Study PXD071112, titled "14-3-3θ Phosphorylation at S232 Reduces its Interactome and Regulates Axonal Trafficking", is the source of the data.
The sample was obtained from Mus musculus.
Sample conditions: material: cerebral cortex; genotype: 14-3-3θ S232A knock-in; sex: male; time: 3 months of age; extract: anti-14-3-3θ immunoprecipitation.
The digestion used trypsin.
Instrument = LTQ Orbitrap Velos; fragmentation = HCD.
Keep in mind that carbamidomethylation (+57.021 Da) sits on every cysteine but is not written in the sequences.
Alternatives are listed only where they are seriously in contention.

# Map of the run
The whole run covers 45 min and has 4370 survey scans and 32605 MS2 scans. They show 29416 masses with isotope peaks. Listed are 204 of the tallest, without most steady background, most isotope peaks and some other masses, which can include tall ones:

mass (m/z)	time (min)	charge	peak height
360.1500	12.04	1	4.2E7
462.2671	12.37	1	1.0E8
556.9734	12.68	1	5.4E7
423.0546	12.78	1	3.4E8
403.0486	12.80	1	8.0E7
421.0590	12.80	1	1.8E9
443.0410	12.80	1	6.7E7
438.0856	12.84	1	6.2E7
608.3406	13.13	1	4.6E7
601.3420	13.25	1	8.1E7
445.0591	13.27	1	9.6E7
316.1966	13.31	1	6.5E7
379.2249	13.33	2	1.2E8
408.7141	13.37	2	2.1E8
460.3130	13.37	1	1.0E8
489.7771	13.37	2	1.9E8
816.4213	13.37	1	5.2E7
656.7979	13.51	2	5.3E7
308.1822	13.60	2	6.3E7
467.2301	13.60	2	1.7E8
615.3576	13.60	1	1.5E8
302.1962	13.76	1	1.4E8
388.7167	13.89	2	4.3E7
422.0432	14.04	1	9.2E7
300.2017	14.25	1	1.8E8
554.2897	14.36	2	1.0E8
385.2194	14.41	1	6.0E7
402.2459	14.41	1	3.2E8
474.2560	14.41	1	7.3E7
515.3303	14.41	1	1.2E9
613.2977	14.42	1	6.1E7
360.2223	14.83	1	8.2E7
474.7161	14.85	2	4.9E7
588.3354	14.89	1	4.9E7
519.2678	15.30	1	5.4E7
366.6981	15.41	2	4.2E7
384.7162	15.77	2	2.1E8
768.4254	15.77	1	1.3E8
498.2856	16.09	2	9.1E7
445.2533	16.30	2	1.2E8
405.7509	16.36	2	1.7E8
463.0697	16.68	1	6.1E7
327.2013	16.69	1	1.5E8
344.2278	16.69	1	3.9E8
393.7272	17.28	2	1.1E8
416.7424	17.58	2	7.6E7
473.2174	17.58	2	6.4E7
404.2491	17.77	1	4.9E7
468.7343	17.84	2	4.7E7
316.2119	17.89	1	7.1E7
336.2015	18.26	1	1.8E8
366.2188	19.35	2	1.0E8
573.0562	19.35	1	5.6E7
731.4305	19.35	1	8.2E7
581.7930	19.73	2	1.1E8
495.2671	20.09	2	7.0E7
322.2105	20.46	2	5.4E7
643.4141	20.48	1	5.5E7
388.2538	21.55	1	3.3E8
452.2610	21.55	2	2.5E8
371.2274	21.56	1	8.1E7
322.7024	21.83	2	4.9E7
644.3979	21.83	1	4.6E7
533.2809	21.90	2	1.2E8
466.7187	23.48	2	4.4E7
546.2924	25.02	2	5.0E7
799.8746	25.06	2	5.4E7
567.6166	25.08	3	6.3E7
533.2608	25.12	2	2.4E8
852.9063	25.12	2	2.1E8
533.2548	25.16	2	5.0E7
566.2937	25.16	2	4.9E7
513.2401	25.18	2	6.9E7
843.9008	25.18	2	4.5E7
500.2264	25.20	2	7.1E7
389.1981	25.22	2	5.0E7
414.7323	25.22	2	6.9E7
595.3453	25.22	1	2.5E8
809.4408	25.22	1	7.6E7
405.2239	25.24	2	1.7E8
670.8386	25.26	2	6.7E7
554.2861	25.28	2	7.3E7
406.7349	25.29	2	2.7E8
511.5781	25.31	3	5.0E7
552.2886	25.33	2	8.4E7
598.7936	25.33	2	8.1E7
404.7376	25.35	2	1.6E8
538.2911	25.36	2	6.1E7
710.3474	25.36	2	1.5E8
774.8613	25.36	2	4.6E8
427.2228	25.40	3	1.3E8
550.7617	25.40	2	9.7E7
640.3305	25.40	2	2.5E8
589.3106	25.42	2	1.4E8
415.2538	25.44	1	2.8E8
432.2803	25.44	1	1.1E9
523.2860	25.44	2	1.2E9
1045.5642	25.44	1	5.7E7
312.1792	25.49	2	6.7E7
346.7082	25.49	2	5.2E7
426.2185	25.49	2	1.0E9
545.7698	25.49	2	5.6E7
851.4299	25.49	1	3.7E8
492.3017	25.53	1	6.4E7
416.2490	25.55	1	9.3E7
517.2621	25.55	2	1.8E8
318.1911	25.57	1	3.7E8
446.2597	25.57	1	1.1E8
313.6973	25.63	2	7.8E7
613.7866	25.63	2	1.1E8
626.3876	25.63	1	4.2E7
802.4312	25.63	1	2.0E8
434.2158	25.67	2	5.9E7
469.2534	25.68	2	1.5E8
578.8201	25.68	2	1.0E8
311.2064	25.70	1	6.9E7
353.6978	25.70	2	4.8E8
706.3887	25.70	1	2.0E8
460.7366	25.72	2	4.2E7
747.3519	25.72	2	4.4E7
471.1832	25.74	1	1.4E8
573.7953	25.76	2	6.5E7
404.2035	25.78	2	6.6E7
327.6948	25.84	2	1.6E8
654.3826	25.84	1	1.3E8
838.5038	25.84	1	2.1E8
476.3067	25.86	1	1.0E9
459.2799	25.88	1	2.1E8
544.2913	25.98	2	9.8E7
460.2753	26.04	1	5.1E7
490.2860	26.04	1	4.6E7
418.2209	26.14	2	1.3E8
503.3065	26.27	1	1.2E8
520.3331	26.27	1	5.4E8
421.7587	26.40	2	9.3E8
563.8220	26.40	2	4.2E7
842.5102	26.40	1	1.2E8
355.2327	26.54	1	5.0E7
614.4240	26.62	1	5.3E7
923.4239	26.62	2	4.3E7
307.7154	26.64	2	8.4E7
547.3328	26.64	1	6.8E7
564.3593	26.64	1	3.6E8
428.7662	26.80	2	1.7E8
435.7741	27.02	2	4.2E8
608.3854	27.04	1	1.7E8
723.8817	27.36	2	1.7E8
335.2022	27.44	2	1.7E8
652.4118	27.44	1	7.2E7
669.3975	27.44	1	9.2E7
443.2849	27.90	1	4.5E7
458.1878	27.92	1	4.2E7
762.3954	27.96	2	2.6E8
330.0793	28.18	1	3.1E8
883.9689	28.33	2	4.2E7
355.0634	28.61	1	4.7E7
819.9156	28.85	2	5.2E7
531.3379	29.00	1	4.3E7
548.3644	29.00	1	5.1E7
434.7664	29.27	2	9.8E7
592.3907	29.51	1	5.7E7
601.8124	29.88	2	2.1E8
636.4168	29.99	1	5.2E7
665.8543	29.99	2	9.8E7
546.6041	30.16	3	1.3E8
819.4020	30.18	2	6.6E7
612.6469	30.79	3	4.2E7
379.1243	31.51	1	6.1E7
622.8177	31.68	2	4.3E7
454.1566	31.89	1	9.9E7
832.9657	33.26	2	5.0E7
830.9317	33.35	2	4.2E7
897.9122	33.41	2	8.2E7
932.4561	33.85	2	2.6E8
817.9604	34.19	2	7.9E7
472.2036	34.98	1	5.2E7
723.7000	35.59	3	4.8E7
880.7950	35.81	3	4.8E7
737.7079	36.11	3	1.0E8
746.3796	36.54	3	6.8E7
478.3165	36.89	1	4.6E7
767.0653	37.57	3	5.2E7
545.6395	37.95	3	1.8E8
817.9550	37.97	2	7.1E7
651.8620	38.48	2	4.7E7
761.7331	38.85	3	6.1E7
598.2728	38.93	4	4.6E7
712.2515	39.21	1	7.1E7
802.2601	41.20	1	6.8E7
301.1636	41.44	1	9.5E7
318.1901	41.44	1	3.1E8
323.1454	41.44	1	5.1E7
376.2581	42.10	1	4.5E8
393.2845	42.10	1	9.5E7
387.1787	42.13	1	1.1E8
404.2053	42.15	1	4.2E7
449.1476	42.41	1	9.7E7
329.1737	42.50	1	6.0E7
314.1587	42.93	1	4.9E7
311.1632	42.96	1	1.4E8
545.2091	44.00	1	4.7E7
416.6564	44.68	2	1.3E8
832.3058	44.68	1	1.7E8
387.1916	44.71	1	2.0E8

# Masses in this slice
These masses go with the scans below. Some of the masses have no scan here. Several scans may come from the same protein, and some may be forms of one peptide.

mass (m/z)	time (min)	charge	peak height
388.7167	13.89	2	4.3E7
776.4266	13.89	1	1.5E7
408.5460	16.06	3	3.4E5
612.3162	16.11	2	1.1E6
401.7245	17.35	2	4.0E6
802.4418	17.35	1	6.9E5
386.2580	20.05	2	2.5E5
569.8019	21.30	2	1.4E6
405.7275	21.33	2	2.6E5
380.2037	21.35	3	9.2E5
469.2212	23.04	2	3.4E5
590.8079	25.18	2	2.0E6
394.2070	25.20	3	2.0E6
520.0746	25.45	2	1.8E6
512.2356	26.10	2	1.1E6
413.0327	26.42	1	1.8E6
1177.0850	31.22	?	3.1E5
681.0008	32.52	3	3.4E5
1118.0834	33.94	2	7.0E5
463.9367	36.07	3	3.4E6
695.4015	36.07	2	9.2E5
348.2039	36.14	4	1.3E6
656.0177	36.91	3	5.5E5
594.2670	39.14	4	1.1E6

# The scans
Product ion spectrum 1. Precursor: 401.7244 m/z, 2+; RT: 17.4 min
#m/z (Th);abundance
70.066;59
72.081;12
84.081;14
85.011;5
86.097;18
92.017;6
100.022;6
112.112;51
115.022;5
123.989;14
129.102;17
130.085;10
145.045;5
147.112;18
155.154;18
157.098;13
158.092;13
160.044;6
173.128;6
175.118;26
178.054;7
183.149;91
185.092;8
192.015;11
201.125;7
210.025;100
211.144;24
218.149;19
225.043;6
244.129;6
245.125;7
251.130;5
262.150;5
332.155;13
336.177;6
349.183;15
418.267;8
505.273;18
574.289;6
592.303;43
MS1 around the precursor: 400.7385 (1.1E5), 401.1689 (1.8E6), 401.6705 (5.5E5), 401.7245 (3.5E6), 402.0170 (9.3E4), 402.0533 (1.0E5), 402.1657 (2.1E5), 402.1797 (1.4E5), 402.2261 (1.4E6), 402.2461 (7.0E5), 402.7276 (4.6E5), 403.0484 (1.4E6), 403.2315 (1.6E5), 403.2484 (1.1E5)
Matches: {"[Delta:H(2)C(2)]-LASGVSSR": "85%"}
Peak identities: 175.118 [y1] | 262.150 [y2] | 349.183 [y3] | 505.273 [y5] | 592.303 [y6] | 211.144 [b2] | 158.092 [y1-NH3] | 245.125 [y2-NH3] | 332.155 [y3-NH3] | 574.289 [y6-H2O] | 112.112 [a1] | 183.149 [a2] | 129.102 [internal GV-CO] | 157.098 [internal GV] | 244.129 [internal SGV] | 72.081 [imm V] | 86.097 [imm L/I]

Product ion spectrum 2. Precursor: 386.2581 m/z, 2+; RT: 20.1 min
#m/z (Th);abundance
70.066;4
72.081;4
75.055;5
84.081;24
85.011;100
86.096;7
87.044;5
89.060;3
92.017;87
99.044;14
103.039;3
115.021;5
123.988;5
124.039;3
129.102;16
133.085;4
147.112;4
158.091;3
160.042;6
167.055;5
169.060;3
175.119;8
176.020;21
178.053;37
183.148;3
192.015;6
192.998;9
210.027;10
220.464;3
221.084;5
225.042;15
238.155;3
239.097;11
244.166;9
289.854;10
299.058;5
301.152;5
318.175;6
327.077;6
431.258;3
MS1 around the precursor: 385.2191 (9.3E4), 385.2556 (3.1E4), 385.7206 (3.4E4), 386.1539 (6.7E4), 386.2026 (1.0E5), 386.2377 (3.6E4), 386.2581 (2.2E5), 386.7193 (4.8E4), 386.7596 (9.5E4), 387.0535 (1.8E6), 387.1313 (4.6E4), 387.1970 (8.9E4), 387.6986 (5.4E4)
Matches: {"KLVINGK": "40%"}
Peak identities: 147.112 [y1] | 318.175 [y3] | 431.258 [y4] | 129.102 [y1-H2O] | 301.152 [y3-NH3] | 72.081 [imm V] | 84.081 [imm K-NH3] | 86.096 [imm L/I]

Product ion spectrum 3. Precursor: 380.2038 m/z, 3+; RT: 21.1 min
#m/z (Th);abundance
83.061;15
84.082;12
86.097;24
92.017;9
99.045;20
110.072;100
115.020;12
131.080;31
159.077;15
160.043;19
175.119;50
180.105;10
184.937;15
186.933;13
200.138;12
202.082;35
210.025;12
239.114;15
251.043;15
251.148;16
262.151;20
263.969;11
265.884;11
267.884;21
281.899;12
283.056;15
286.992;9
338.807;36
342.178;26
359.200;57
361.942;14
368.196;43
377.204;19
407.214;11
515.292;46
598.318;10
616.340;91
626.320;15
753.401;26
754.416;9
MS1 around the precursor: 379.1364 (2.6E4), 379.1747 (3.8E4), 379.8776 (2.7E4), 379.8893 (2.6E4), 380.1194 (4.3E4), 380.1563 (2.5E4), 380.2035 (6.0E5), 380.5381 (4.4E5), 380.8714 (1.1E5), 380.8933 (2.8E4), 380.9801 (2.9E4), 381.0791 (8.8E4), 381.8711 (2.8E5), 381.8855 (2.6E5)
Matches: {"ASNLHTGVPSR": "99%"}
Peak identities: 175.119 [y1] | 262.151 [y2] | 359.200 [y3] | 180.105 [y3 2+] | 515.292 [y5] | 616.340 [y6] | 753.401 [y7] | 377.204 [y7 2+] | 159.077 [b2] | 342.178 [y3-NH3] | 368.196 [b4-H2O] | 131.080 [a2] | 202.082 [internal SN] | 239.114 [internal HT] | 251.148 [internal LH] | 86.097 [imm L/I] | 110.072 [imm H]

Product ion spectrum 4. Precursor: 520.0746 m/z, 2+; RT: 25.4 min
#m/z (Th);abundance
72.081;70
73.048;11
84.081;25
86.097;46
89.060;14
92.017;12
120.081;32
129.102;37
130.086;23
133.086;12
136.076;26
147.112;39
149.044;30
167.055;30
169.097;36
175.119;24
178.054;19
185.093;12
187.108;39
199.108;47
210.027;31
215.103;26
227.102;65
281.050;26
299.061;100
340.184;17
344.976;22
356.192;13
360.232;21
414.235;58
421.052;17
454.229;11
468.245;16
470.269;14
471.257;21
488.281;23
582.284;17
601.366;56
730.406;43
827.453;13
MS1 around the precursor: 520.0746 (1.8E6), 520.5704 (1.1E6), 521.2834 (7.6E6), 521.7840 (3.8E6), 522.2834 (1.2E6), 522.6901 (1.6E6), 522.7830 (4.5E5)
Matches: no reliable match

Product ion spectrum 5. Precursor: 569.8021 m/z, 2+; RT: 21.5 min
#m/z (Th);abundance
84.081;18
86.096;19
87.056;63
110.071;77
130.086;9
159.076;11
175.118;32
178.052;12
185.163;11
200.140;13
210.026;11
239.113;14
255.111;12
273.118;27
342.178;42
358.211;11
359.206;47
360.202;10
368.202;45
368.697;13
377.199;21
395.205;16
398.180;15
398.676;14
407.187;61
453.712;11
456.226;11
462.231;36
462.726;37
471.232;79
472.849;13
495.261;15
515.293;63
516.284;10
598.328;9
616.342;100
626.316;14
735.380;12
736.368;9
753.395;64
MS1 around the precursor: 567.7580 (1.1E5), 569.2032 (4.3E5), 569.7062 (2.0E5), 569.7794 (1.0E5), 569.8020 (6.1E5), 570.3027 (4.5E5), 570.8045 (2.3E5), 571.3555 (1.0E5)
Same neutral mass as scan 3, at another charge and at about the same time. Recurring here: that scan's b2, y1, y3, y5, y6, y7 and y7 2+.
Matches: {"ASNLHTGVPSR": "99%"}
Peak identities: 175.118 [y1] | 359.206 [y3] | 515.293 [y5] | 616.342 [y6] | 753.395 [y7] | 377.199 [y7 2+] | 159.076 [b2] | 273.118 [b3] | 342.178 [y3-NH3] | 598.328 [y6-H2O] | 735.380 [y7-H2O] | 736.368 [y7-NH3] | 368.202 [y7-H2O 2+] | 368.697 [y7-NH3 2+] | 255.111 [b3-H2O] | 239.113 [internal HT] | 395.205 [internal HTGV] | 86.096 [imm L/I] | 87.056 [imm N] | 110.071 [imm H]

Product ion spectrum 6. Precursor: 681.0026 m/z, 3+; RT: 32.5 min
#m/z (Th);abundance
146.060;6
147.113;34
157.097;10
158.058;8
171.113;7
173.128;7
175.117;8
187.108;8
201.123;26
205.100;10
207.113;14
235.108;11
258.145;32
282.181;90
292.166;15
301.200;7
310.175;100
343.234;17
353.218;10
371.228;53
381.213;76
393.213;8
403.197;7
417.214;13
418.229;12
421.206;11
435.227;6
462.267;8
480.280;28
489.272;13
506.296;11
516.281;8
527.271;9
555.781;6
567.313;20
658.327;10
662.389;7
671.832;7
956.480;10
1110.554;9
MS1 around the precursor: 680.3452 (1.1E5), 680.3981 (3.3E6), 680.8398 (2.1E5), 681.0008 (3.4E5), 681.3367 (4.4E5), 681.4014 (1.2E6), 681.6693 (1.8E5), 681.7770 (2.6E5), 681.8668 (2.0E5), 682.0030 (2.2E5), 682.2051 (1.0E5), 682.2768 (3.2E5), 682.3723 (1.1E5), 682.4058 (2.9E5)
Matches: {"ITSWPKENPGSWFSEFK with an M+1 precursor": "35%"}
Peak identities: 147.113 [y1] | 956.480 [b8] | 527.271 [b9 2+] | 1110.554 [b10] | 555.781 [b10 2+]

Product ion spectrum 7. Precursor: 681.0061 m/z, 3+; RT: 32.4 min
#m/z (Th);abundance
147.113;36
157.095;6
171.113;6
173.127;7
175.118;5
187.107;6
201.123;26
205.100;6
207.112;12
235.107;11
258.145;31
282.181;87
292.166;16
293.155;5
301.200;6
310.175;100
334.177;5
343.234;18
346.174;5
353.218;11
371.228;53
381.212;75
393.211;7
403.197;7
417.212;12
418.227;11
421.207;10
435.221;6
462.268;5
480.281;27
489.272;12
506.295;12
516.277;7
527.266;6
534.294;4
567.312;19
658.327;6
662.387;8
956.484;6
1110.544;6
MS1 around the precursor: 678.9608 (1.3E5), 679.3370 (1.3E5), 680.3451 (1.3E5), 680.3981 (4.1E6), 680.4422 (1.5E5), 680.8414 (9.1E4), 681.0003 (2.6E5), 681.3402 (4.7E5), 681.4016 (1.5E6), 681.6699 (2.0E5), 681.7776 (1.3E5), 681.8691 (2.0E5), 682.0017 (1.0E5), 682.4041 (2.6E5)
Matches: {"ITSWPKENPGSWFSEFK with an M+1 precursor": "30%"}
Peak identities: 147.113 [y1] | 956.484 [b8] | 527.266 [b9 2+] | 1110.544 [b10]

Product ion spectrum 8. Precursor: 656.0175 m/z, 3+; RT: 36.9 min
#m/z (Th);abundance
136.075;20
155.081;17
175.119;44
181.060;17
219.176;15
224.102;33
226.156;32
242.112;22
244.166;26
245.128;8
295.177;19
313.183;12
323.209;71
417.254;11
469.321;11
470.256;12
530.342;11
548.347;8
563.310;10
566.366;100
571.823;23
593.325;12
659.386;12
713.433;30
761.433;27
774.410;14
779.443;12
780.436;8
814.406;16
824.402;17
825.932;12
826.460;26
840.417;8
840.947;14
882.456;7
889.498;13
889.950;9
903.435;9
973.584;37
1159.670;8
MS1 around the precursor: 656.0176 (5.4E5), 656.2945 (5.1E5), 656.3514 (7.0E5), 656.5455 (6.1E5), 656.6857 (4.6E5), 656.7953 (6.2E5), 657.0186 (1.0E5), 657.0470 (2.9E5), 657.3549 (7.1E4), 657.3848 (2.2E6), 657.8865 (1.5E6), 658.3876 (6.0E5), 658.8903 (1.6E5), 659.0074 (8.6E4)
Matches: {"GNPGNIRDQPRPAFSAIR": "60%"}
Peak identities: 175.119 [y1] | 761.433 [y7] | 571.823 [y10 2+] | 824.402 [b8] | 563.310 [y10-NH3 2+] | 840.947 [y15-NH3 2+]

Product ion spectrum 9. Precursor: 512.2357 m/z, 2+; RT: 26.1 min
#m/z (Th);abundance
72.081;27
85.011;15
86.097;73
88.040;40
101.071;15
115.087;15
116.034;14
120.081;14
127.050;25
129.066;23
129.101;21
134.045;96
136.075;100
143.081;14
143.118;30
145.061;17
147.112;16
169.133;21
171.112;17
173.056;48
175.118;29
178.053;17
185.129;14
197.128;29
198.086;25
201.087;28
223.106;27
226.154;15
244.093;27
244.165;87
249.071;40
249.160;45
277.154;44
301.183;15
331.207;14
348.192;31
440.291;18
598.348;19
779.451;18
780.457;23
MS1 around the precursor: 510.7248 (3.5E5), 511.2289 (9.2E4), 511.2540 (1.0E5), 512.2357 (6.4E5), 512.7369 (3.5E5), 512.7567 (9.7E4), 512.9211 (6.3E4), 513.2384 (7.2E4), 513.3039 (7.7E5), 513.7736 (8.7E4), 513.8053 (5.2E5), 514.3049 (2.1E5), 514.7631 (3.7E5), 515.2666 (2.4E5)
Matches: {"YLAEVAAGDD": "45%"}
Peak identities: 134.045 [y1] | 249.071 [y2] | 277.154 [b2] | 348.192 [b3] | 116.034 [y1-H2O] | 249.160 [a2] | 244.093 [internal AGD] | 72.081 [imm V] | 86.097 [imm L/I] | 88.040 [imm D] | 136.075 [imm Y]

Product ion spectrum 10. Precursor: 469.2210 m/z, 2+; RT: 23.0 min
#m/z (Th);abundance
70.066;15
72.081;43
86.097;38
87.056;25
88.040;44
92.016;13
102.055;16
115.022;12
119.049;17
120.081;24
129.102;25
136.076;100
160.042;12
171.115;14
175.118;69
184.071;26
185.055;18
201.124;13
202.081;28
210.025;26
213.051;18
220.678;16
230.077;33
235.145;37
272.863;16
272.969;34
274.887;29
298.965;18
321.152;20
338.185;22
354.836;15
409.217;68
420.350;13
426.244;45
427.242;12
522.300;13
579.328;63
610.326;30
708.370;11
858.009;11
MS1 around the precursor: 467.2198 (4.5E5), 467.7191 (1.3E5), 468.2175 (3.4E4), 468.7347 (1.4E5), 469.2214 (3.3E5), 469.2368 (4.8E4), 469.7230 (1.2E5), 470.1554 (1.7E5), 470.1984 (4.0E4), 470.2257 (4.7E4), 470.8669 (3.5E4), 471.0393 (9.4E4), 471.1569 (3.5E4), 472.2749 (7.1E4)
Matches: {"NDEGIAYR": "90%"}
Peak identities: 175.118 [y1] | 338.185 [y2] | 409.217 [y3] | 522.300 [y4] | 579.328 [y5] | 708.370 [y6] | 230.077 [b2] | 321.152 [y2-NH3] | 213.051 [b2-NH3] | 87.056 [a1] | 202.081 [a2] | 86.097 [imm L/I] | 88.040 [imm D] | 102.055 [imm E] | 136.076 [imm Y]

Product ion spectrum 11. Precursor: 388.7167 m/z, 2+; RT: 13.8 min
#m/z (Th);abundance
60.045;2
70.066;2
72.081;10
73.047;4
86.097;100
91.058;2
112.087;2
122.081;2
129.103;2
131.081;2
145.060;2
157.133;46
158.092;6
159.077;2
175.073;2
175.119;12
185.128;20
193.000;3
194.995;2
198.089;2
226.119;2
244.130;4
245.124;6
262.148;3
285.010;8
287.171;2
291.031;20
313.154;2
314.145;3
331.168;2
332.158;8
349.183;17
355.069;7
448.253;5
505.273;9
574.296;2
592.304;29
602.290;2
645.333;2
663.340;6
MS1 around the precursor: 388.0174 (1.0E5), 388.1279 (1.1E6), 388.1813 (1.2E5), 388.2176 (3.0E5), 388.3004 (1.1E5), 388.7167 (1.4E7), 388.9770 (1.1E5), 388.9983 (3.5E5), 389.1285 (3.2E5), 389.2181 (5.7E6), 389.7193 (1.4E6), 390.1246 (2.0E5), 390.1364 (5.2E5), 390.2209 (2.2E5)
Compared with scan 1, this peptide measures about 26.02 Da lighter. Shared peaks include that scan's y1, y2, y3, y5 and y6. Shifted by that mass: that scan's b2 to 185.128.
Matches: {"LASGVSSR": "99%"}
Peak identities: 175.119 [y1] | 262.148 [y2] | 349.183 [y3] | 448.253 [y4] | 505.273 [y5] | 592.304 [y6] | 663.340 [y7] | 185.128 [b2] | 158.092 [y1-NH3] | 245.124 [y2-NH3] | 332.158 [y3-NH3] | 574.296 [y6-H2O] | 645.333 [y7-H2O] | 157.133 [a2] | 131.081 [internal AS-CO] | 145.060 [internal SG] | 159.077 [internal AS] | 226.119 [internal SGV-H2O] | 244.130 [internal SGV] | 60.045 [imm S] | 72.081 [imm V] | 86.097 [imm L/I] | 112.087 [imm R-NH3]

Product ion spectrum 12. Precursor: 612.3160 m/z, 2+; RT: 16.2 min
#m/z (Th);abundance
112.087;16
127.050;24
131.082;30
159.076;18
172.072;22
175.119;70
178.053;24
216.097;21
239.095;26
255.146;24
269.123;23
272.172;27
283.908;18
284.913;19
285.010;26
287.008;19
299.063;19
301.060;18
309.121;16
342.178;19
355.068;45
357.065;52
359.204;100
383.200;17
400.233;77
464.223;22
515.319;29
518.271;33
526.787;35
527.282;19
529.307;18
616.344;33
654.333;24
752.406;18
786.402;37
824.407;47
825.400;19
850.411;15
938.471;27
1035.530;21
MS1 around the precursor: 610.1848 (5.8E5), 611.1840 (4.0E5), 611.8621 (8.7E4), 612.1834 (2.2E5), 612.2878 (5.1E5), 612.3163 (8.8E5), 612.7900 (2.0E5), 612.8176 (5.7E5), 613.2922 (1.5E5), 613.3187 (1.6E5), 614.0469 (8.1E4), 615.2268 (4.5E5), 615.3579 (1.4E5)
Matches: {"GNPGNIRDQPR": "99%"}
Peak identities: 175.119 [y1] | 272.172 [y2] | 400.233 [y3] | 526.787 [y9 2+] | 172.072 [b2] | 269.123 [b3] | 824.407 [b8] | 255.146 [y2-NH3] | 383.200 [y3-NH3] | 654.333 [y5-NH3] | 938.471 [y8-NH3] | 1035.530 [y9-NH3] | 518.271 [y9-NH3 2+] | 309.121 [b4-NH3] | 112.087 [imm R-NH3]

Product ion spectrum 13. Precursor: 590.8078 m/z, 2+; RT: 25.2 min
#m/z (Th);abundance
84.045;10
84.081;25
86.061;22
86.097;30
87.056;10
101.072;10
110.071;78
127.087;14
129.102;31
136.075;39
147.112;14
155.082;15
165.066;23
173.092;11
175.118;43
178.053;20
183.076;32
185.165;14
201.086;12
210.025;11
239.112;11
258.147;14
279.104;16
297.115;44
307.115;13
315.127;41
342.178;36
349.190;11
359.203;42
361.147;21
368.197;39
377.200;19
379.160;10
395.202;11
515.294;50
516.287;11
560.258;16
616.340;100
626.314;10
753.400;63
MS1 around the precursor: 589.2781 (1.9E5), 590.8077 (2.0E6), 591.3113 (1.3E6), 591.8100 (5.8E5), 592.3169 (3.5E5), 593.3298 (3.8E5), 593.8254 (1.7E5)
Against scan 5, the neutral mass is about 42.01 Da heavier. Shared peaks include scan 5's y1, y3, y5, y6, y7 and y7 2+. Shifted by that mass: that scan's b2 to 201.086, b3 to 315.127.
Matches: {"[Acetyl]-ASNLHTGVPSR": "90%"}
Peak identities: 175.118 [y1] | 359.203 [y3] | 515.294 [y5] | 258.147 [y5 2+] | 616.340 [y6] | 753.400 [y7] | 377.200 [y7 2+] | 201.086 [b2] | 315.127 [b3] | 342.178 [y3-NH3] | 368.197 [y7-H2O 2+] | 183.076 [b2-H2O] | 297.115 [b3-H2O] | 86.061 [a1] | 173.092 [a2] | 239.112 [internal HT] | 395.202 [internal HTGV] | 86.097 [imm L/I] | 87.056 [imm N] | 110.071 [imm H]

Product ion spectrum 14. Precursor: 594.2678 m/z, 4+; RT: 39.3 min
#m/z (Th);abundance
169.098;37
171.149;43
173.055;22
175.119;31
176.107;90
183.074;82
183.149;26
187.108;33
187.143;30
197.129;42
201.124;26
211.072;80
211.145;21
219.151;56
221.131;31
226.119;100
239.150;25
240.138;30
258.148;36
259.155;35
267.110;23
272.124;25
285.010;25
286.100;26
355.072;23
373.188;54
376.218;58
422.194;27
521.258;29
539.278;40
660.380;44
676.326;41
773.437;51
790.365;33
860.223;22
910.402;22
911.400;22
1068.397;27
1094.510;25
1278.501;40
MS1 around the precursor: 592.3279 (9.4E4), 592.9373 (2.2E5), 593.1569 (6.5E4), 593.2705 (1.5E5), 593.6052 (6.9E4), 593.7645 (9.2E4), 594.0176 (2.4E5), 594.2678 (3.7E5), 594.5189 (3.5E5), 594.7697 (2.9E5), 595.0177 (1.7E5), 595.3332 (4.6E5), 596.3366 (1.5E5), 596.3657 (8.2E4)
Matches: {"GDVFTCSVMHEALHNHYTQK": "50%"}
Peak identities: 376.218 [y3] | 539.278 [y4] | 226.119 [y5 3+] | 173.055 [b2] | 272.124 [b3] | 258.148 [y2-NH3]

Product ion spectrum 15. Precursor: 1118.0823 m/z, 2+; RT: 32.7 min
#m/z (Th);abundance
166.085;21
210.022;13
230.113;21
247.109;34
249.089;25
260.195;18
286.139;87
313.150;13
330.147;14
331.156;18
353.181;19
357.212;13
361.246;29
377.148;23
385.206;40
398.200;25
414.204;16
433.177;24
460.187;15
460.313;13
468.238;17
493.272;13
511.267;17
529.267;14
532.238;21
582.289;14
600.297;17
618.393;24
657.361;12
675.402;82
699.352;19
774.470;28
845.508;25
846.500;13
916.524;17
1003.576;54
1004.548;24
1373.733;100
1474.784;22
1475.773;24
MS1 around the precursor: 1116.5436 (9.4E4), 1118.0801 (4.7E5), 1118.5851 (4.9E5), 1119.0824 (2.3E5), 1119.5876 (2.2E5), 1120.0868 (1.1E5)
Matches: {"ADVVM[Oxidation]TQTPSSVSAAVGGTVTIK": "75%"}
Peak identities: 260.195 [y2] | 361.246 [y3] | 460.313 [y4] | 618.393 [y6] | 675.402 [y7] | 774.470 [y8] | 845.508 [y9] | 1003.576 [y11] | 1474.784 [y16] | 286.139 [b3] | 385.206 [b4] | 532.238 [b5] | 357.212 [a4] | 230.113 [internal TQ] | 247.109 [internal VM[Oxidation]] | 249.089 [internal M[Oxidation]T] | 377.148 [internal M[Oxidation]TQ]

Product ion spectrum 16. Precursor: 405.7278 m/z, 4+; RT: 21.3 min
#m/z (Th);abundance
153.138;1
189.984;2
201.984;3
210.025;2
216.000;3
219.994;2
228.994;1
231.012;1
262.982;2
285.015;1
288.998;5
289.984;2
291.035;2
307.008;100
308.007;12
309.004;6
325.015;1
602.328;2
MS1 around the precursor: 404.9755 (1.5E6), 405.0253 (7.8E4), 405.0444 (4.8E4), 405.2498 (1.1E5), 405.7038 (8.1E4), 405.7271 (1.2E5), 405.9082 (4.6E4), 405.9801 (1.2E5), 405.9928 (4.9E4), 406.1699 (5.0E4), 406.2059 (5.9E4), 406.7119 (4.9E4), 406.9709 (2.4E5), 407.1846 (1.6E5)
Matches: unidentified

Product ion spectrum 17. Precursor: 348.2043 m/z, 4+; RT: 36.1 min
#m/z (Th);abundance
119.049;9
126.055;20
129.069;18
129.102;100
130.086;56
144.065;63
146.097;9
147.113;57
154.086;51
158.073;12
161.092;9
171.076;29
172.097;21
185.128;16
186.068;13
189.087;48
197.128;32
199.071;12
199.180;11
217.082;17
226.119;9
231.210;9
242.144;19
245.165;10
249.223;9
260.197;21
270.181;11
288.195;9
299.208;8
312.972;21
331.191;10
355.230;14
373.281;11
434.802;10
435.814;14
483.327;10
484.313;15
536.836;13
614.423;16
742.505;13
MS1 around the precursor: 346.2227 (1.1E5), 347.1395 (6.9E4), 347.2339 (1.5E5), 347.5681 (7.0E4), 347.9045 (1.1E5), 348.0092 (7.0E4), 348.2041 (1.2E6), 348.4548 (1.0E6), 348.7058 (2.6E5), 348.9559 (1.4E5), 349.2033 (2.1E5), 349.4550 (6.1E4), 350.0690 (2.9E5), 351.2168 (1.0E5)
Matches: {"TDTSDKKLQLIK": "99%"}
Peak identities: 147.113 [y1] | 260.197 [y2] | 373.281 [y3] | 614.423 [y5] | 435.814 [y7 2+] | 536.836 [y9 2+] | 217.082 [b2] | 129.102 [y1-H2O] | 130.086 [y1-NH3] | 483.327 [y4-H2O] | 484.313 [y4-NH3] | 199.071 [b2-H2O] | 189.087 [a2]

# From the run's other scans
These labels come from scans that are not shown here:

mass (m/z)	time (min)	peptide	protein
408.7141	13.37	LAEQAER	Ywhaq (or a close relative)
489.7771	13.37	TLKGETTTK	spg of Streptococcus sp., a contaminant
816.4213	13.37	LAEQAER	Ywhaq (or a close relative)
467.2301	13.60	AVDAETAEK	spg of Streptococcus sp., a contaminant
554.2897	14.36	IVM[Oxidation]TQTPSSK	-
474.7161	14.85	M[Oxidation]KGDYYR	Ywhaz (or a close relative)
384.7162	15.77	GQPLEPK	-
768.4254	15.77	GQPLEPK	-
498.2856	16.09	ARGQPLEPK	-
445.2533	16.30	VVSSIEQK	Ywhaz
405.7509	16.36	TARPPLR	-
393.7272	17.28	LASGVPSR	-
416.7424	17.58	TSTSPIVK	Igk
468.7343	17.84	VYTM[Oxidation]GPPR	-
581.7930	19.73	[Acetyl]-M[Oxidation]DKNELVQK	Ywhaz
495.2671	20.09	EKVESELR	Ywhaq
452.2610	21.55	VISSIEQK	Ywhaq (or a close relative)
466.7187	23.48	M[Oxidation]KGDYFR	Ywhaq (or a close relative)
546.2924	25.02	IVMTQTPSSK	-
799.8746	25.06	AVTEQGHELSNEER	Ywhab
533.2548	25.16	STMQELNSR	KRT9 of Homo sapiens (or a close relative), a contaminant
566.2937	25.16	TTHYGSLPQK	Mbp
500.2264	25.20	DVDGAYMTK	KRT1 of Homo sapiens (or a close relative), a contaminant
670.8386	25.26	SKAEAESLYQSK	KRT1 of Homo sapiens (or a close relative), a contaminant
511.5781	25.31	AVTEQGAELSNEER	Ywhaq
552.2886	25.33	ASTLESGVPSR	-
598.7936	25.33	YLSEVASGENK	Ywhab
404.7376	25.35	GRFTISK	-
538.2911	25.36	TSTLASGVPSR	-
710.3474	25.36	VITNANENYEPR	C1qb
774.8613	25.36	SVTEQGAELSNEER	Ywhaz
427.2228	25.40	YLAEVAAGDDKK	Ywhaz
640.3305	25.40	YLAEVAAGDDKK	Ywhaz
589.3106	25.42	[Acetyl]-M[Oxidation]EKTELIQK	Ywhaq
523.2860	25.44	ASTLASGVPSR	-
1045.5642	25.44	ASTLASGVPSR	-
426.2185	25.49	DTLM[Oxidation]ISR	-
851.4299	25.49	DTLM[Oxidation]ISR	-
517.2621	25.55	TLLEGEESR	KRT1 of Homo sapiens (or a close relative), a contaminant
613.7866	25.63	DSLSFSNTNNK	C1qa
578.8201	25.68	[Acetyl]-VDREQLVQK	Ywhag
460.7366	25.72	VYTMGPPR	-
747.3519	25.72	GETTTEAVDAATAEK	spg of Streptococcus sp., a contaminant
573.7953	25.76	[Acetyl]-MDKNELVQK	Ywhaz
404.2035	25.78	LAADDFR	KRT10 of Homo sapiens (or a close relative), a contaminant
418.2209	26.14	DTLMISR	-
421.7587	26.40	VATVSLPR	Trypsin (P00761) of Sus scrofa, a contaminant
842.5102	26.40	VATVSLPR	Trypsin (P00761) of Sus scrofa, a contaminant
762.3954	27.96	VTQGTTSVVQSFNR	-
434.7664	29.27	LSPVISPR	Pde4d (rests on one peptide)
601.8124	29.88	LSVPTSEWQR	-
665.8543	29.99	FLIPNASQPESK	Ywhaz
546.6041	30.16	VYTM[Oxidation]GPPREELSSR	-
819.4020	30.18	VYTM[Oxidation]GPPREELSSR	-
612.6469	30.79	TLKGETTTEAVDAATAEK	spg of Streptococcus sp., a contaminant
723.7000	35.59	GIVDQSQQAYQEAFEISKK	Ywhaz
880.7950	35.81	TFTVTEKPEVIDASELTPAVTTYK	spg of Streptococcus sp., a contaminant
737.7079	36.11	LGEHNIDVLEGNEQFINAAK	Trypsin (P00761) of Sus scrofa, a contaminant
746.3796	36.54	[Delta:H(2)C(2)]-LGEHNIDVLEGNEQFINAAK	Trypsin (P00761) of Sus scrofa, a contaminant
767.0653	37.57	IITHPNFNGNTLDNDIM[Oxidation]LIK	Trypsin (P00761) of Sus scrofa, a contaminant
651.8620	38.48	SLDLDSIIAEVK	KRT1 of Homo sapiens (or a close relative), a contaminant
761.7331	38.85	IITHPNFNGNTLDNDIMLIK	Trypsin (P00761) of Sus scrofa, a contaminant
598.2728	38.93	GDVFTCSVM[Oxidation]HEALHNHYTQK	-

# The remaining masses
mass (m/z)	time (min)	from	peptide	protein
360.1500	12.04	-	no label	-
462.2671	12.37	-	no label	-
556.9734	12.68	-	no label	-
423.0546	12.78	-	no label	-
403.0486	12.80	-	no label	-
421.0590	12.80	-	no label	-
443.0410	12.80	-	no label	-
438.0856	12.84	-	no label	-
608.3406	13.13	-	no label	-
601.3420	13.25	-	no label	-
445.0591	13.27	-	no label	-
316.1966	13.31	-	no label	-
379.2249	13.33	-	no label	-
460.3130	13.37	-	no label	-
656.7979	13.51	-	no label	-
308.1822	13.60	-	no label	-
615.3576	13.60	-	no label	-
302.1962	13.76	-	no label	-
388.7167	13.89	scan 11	LASGVSSR	-
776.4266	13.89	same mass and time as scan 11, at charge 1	LASGVSSR	-
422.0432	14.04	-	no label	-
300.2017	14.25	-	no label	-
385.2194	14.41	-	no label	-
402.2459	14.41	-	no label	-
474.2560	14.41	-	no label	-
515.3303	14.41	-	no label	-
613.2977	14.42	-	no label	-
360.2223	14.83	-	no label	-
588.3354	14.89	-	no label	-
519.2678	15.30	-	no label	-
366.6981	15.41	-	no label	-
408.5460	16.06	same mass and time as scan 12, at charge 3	GNPGNIRDQPR	C1qa
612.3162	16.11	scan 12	GNPGNIRDQPR	C1qa
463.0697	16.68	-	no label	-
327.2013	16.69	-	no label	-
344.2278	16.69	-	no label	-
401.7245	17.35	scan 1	[Delta:H(2)C(2)]-LASGVSSR	-
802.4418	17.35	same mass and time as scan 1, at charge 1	[Delta:H(2)C(2)]-LASGVSSR	-
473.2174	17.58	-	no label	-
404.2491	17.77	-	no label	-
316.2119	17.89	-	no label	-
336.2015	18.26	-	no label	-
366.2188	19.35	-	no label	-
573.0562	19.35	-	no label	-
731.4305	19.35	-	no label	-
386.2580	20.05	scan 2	KLVINGK (only a guess)	Gapdh, if the peptide is right
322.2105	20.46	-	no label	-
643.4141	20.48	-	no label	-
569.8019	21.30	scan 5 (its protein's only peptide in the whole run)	ASNLHTGVPSR	Igkv15-103 (rests on one peptide)
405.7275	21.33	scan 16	no label	-
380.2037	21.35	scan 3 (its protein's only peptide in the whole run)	ASNLHTGVPSR	Igkv15-103 (rests on one peptide)
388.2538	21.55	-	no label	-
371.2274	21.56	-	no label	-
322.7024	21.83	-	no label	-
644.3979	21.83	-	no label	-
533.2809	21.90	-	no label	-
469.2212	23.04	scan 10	NDEGIAYR	Prdx2
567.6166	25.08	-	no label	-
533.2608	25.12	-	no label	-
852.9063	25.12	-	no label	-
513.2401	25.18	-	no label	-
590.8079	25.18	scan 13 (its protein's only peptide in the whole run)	[Acetyl]-ASNLHTGVPSR	Igkv15-103 (rests on one peptide)
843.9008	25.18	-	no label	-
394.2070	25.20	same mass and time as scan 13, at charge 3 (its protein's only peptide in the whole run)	[Acetyl]-ASNLHTGVPSR	Igkv15-103 (rests on one peptide)
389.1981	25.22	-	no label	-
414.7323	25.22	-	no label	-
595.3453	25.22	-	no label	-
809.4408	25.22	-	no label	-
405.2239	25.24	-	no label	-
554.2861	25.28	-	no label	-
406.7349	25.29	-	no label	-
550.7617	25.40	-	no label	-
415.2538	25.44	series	probably an ethoxylated polymer, in a series with steps of C2H4O	-
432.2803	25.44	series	probably an ethoxylated polymer, in a series with steps of C2H4O	-
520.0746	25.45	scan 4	no label	-
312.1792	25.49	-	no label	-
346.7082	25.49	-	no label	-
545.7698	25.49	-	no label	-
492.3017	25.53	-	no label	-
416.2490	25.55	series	probably an ethoxylated polymer, in a series with steps of C2H4O	-
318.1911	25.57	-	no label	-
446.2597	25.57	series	probably an ethoxylated polymer, in a series with steps of C2H4O	-
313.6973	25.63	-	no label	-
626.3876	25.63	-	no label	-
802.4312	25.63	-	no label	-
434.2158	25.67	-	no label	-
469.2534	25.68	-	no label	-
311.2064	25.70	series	probably an ethoxylated polymer, in a series with steps of C2H4O	-
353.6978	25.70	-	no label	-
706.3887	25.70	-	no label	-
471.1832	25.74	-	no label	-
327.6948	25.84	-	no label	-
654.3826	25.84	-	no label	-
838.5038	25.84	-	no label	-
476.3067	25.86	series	probably an ethoxylated polymer, in a series with steps of C2H4O	-
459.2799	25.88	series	probably an ethoxylated polymer, in a series with steps of C2H4O	-
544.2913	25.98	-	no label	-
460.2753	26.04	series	probably an ethoxylated polymer, in a series with steps of C2H4O	-
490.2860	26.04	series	probably an ethoxylated polymer, in a series with steps of C2H4O	-
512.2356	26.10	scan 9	YLAEVAAGDD (only a guess)	Ywhaz, if the peptide is right
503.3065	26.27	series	probably an ethoxylated polymer, in a series with steps of C2H4O	-
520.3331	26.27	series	probably an ethoxylated polymer, in a series with steps of C2H4O	-
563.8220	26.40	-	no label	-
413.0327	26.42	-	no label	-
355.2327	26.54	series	probably an ethoxylated polymer, in a series with steps of C2H4O	-
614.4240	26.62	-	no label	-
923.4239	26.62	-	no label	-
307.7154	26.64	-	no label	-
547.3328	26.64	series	probably an ethoxylated polymer, in a series with steps of C2H4O	-
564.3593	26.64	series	probably an ethoxylated polymer, in a series with steps of C2H4O	-
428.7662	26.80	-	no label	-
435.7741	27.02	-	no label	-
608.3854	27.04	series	probably an ethoxylated polymer, in a series with steps of C2H4O	-
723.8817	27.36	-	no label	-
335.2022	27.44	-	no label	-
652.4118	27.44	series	probably an ethoxylated polymer, in a series with steps of C2H4O	-
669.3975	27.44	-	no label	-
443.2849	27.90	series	probably an ethoxylated polymer, in a series with steps of C2H4O	-
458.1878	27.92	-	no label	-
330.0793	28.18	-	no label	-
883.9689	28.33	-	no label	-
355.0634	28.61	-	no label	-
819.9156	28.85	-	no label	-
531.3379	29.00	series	probably an ethoxylated polymer, in a series with steps of C2H4O	-
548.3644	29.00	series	probably an ethoxylated polymer, in a series with steps of C2H4O	-
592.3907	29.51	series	probably an ethoxylated polymer, in a series with steps of C2H4O	-
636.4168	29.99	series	probably an ethoxylated polymer, in a series with steps of C2H4O	-
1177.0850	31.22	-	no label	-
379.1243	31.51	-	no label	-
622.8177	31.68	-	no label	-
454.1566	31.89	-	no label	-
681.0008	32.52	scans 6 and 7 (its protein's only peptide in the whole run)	ITSWPKENPGSWFSEFK with an M+1 precursor (only a guess)	Col5a1, if the peptide is right (rests on one peptide)
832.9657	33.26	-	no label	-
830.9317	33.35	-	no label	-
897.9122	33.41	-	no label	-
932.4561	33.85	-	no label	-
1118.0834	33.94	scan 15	ADVVM[Oxidation]TQTPSSVSAAVGGTVTIK (uncertain)	-
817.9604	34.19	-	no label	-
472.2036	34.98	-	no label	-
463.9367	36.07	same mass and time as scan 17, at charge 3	TDTSDKKLQLIK	Ywhaq
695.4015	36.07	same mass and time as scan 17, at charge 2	TDTSDKKLQLIK	Ywhaq
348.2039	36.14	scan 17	TDTSDKKLQLIK	Ywhaq
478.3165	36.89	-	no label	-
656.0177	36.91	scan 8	GNPGNIRDQPRPAFSAIR (uncertain)	C1qa, if the peptide is right
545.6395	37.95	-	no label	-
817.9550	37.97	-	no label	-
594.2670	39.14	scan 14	GDVFTCSVMHEALHNHYTQK (only a guess)	-
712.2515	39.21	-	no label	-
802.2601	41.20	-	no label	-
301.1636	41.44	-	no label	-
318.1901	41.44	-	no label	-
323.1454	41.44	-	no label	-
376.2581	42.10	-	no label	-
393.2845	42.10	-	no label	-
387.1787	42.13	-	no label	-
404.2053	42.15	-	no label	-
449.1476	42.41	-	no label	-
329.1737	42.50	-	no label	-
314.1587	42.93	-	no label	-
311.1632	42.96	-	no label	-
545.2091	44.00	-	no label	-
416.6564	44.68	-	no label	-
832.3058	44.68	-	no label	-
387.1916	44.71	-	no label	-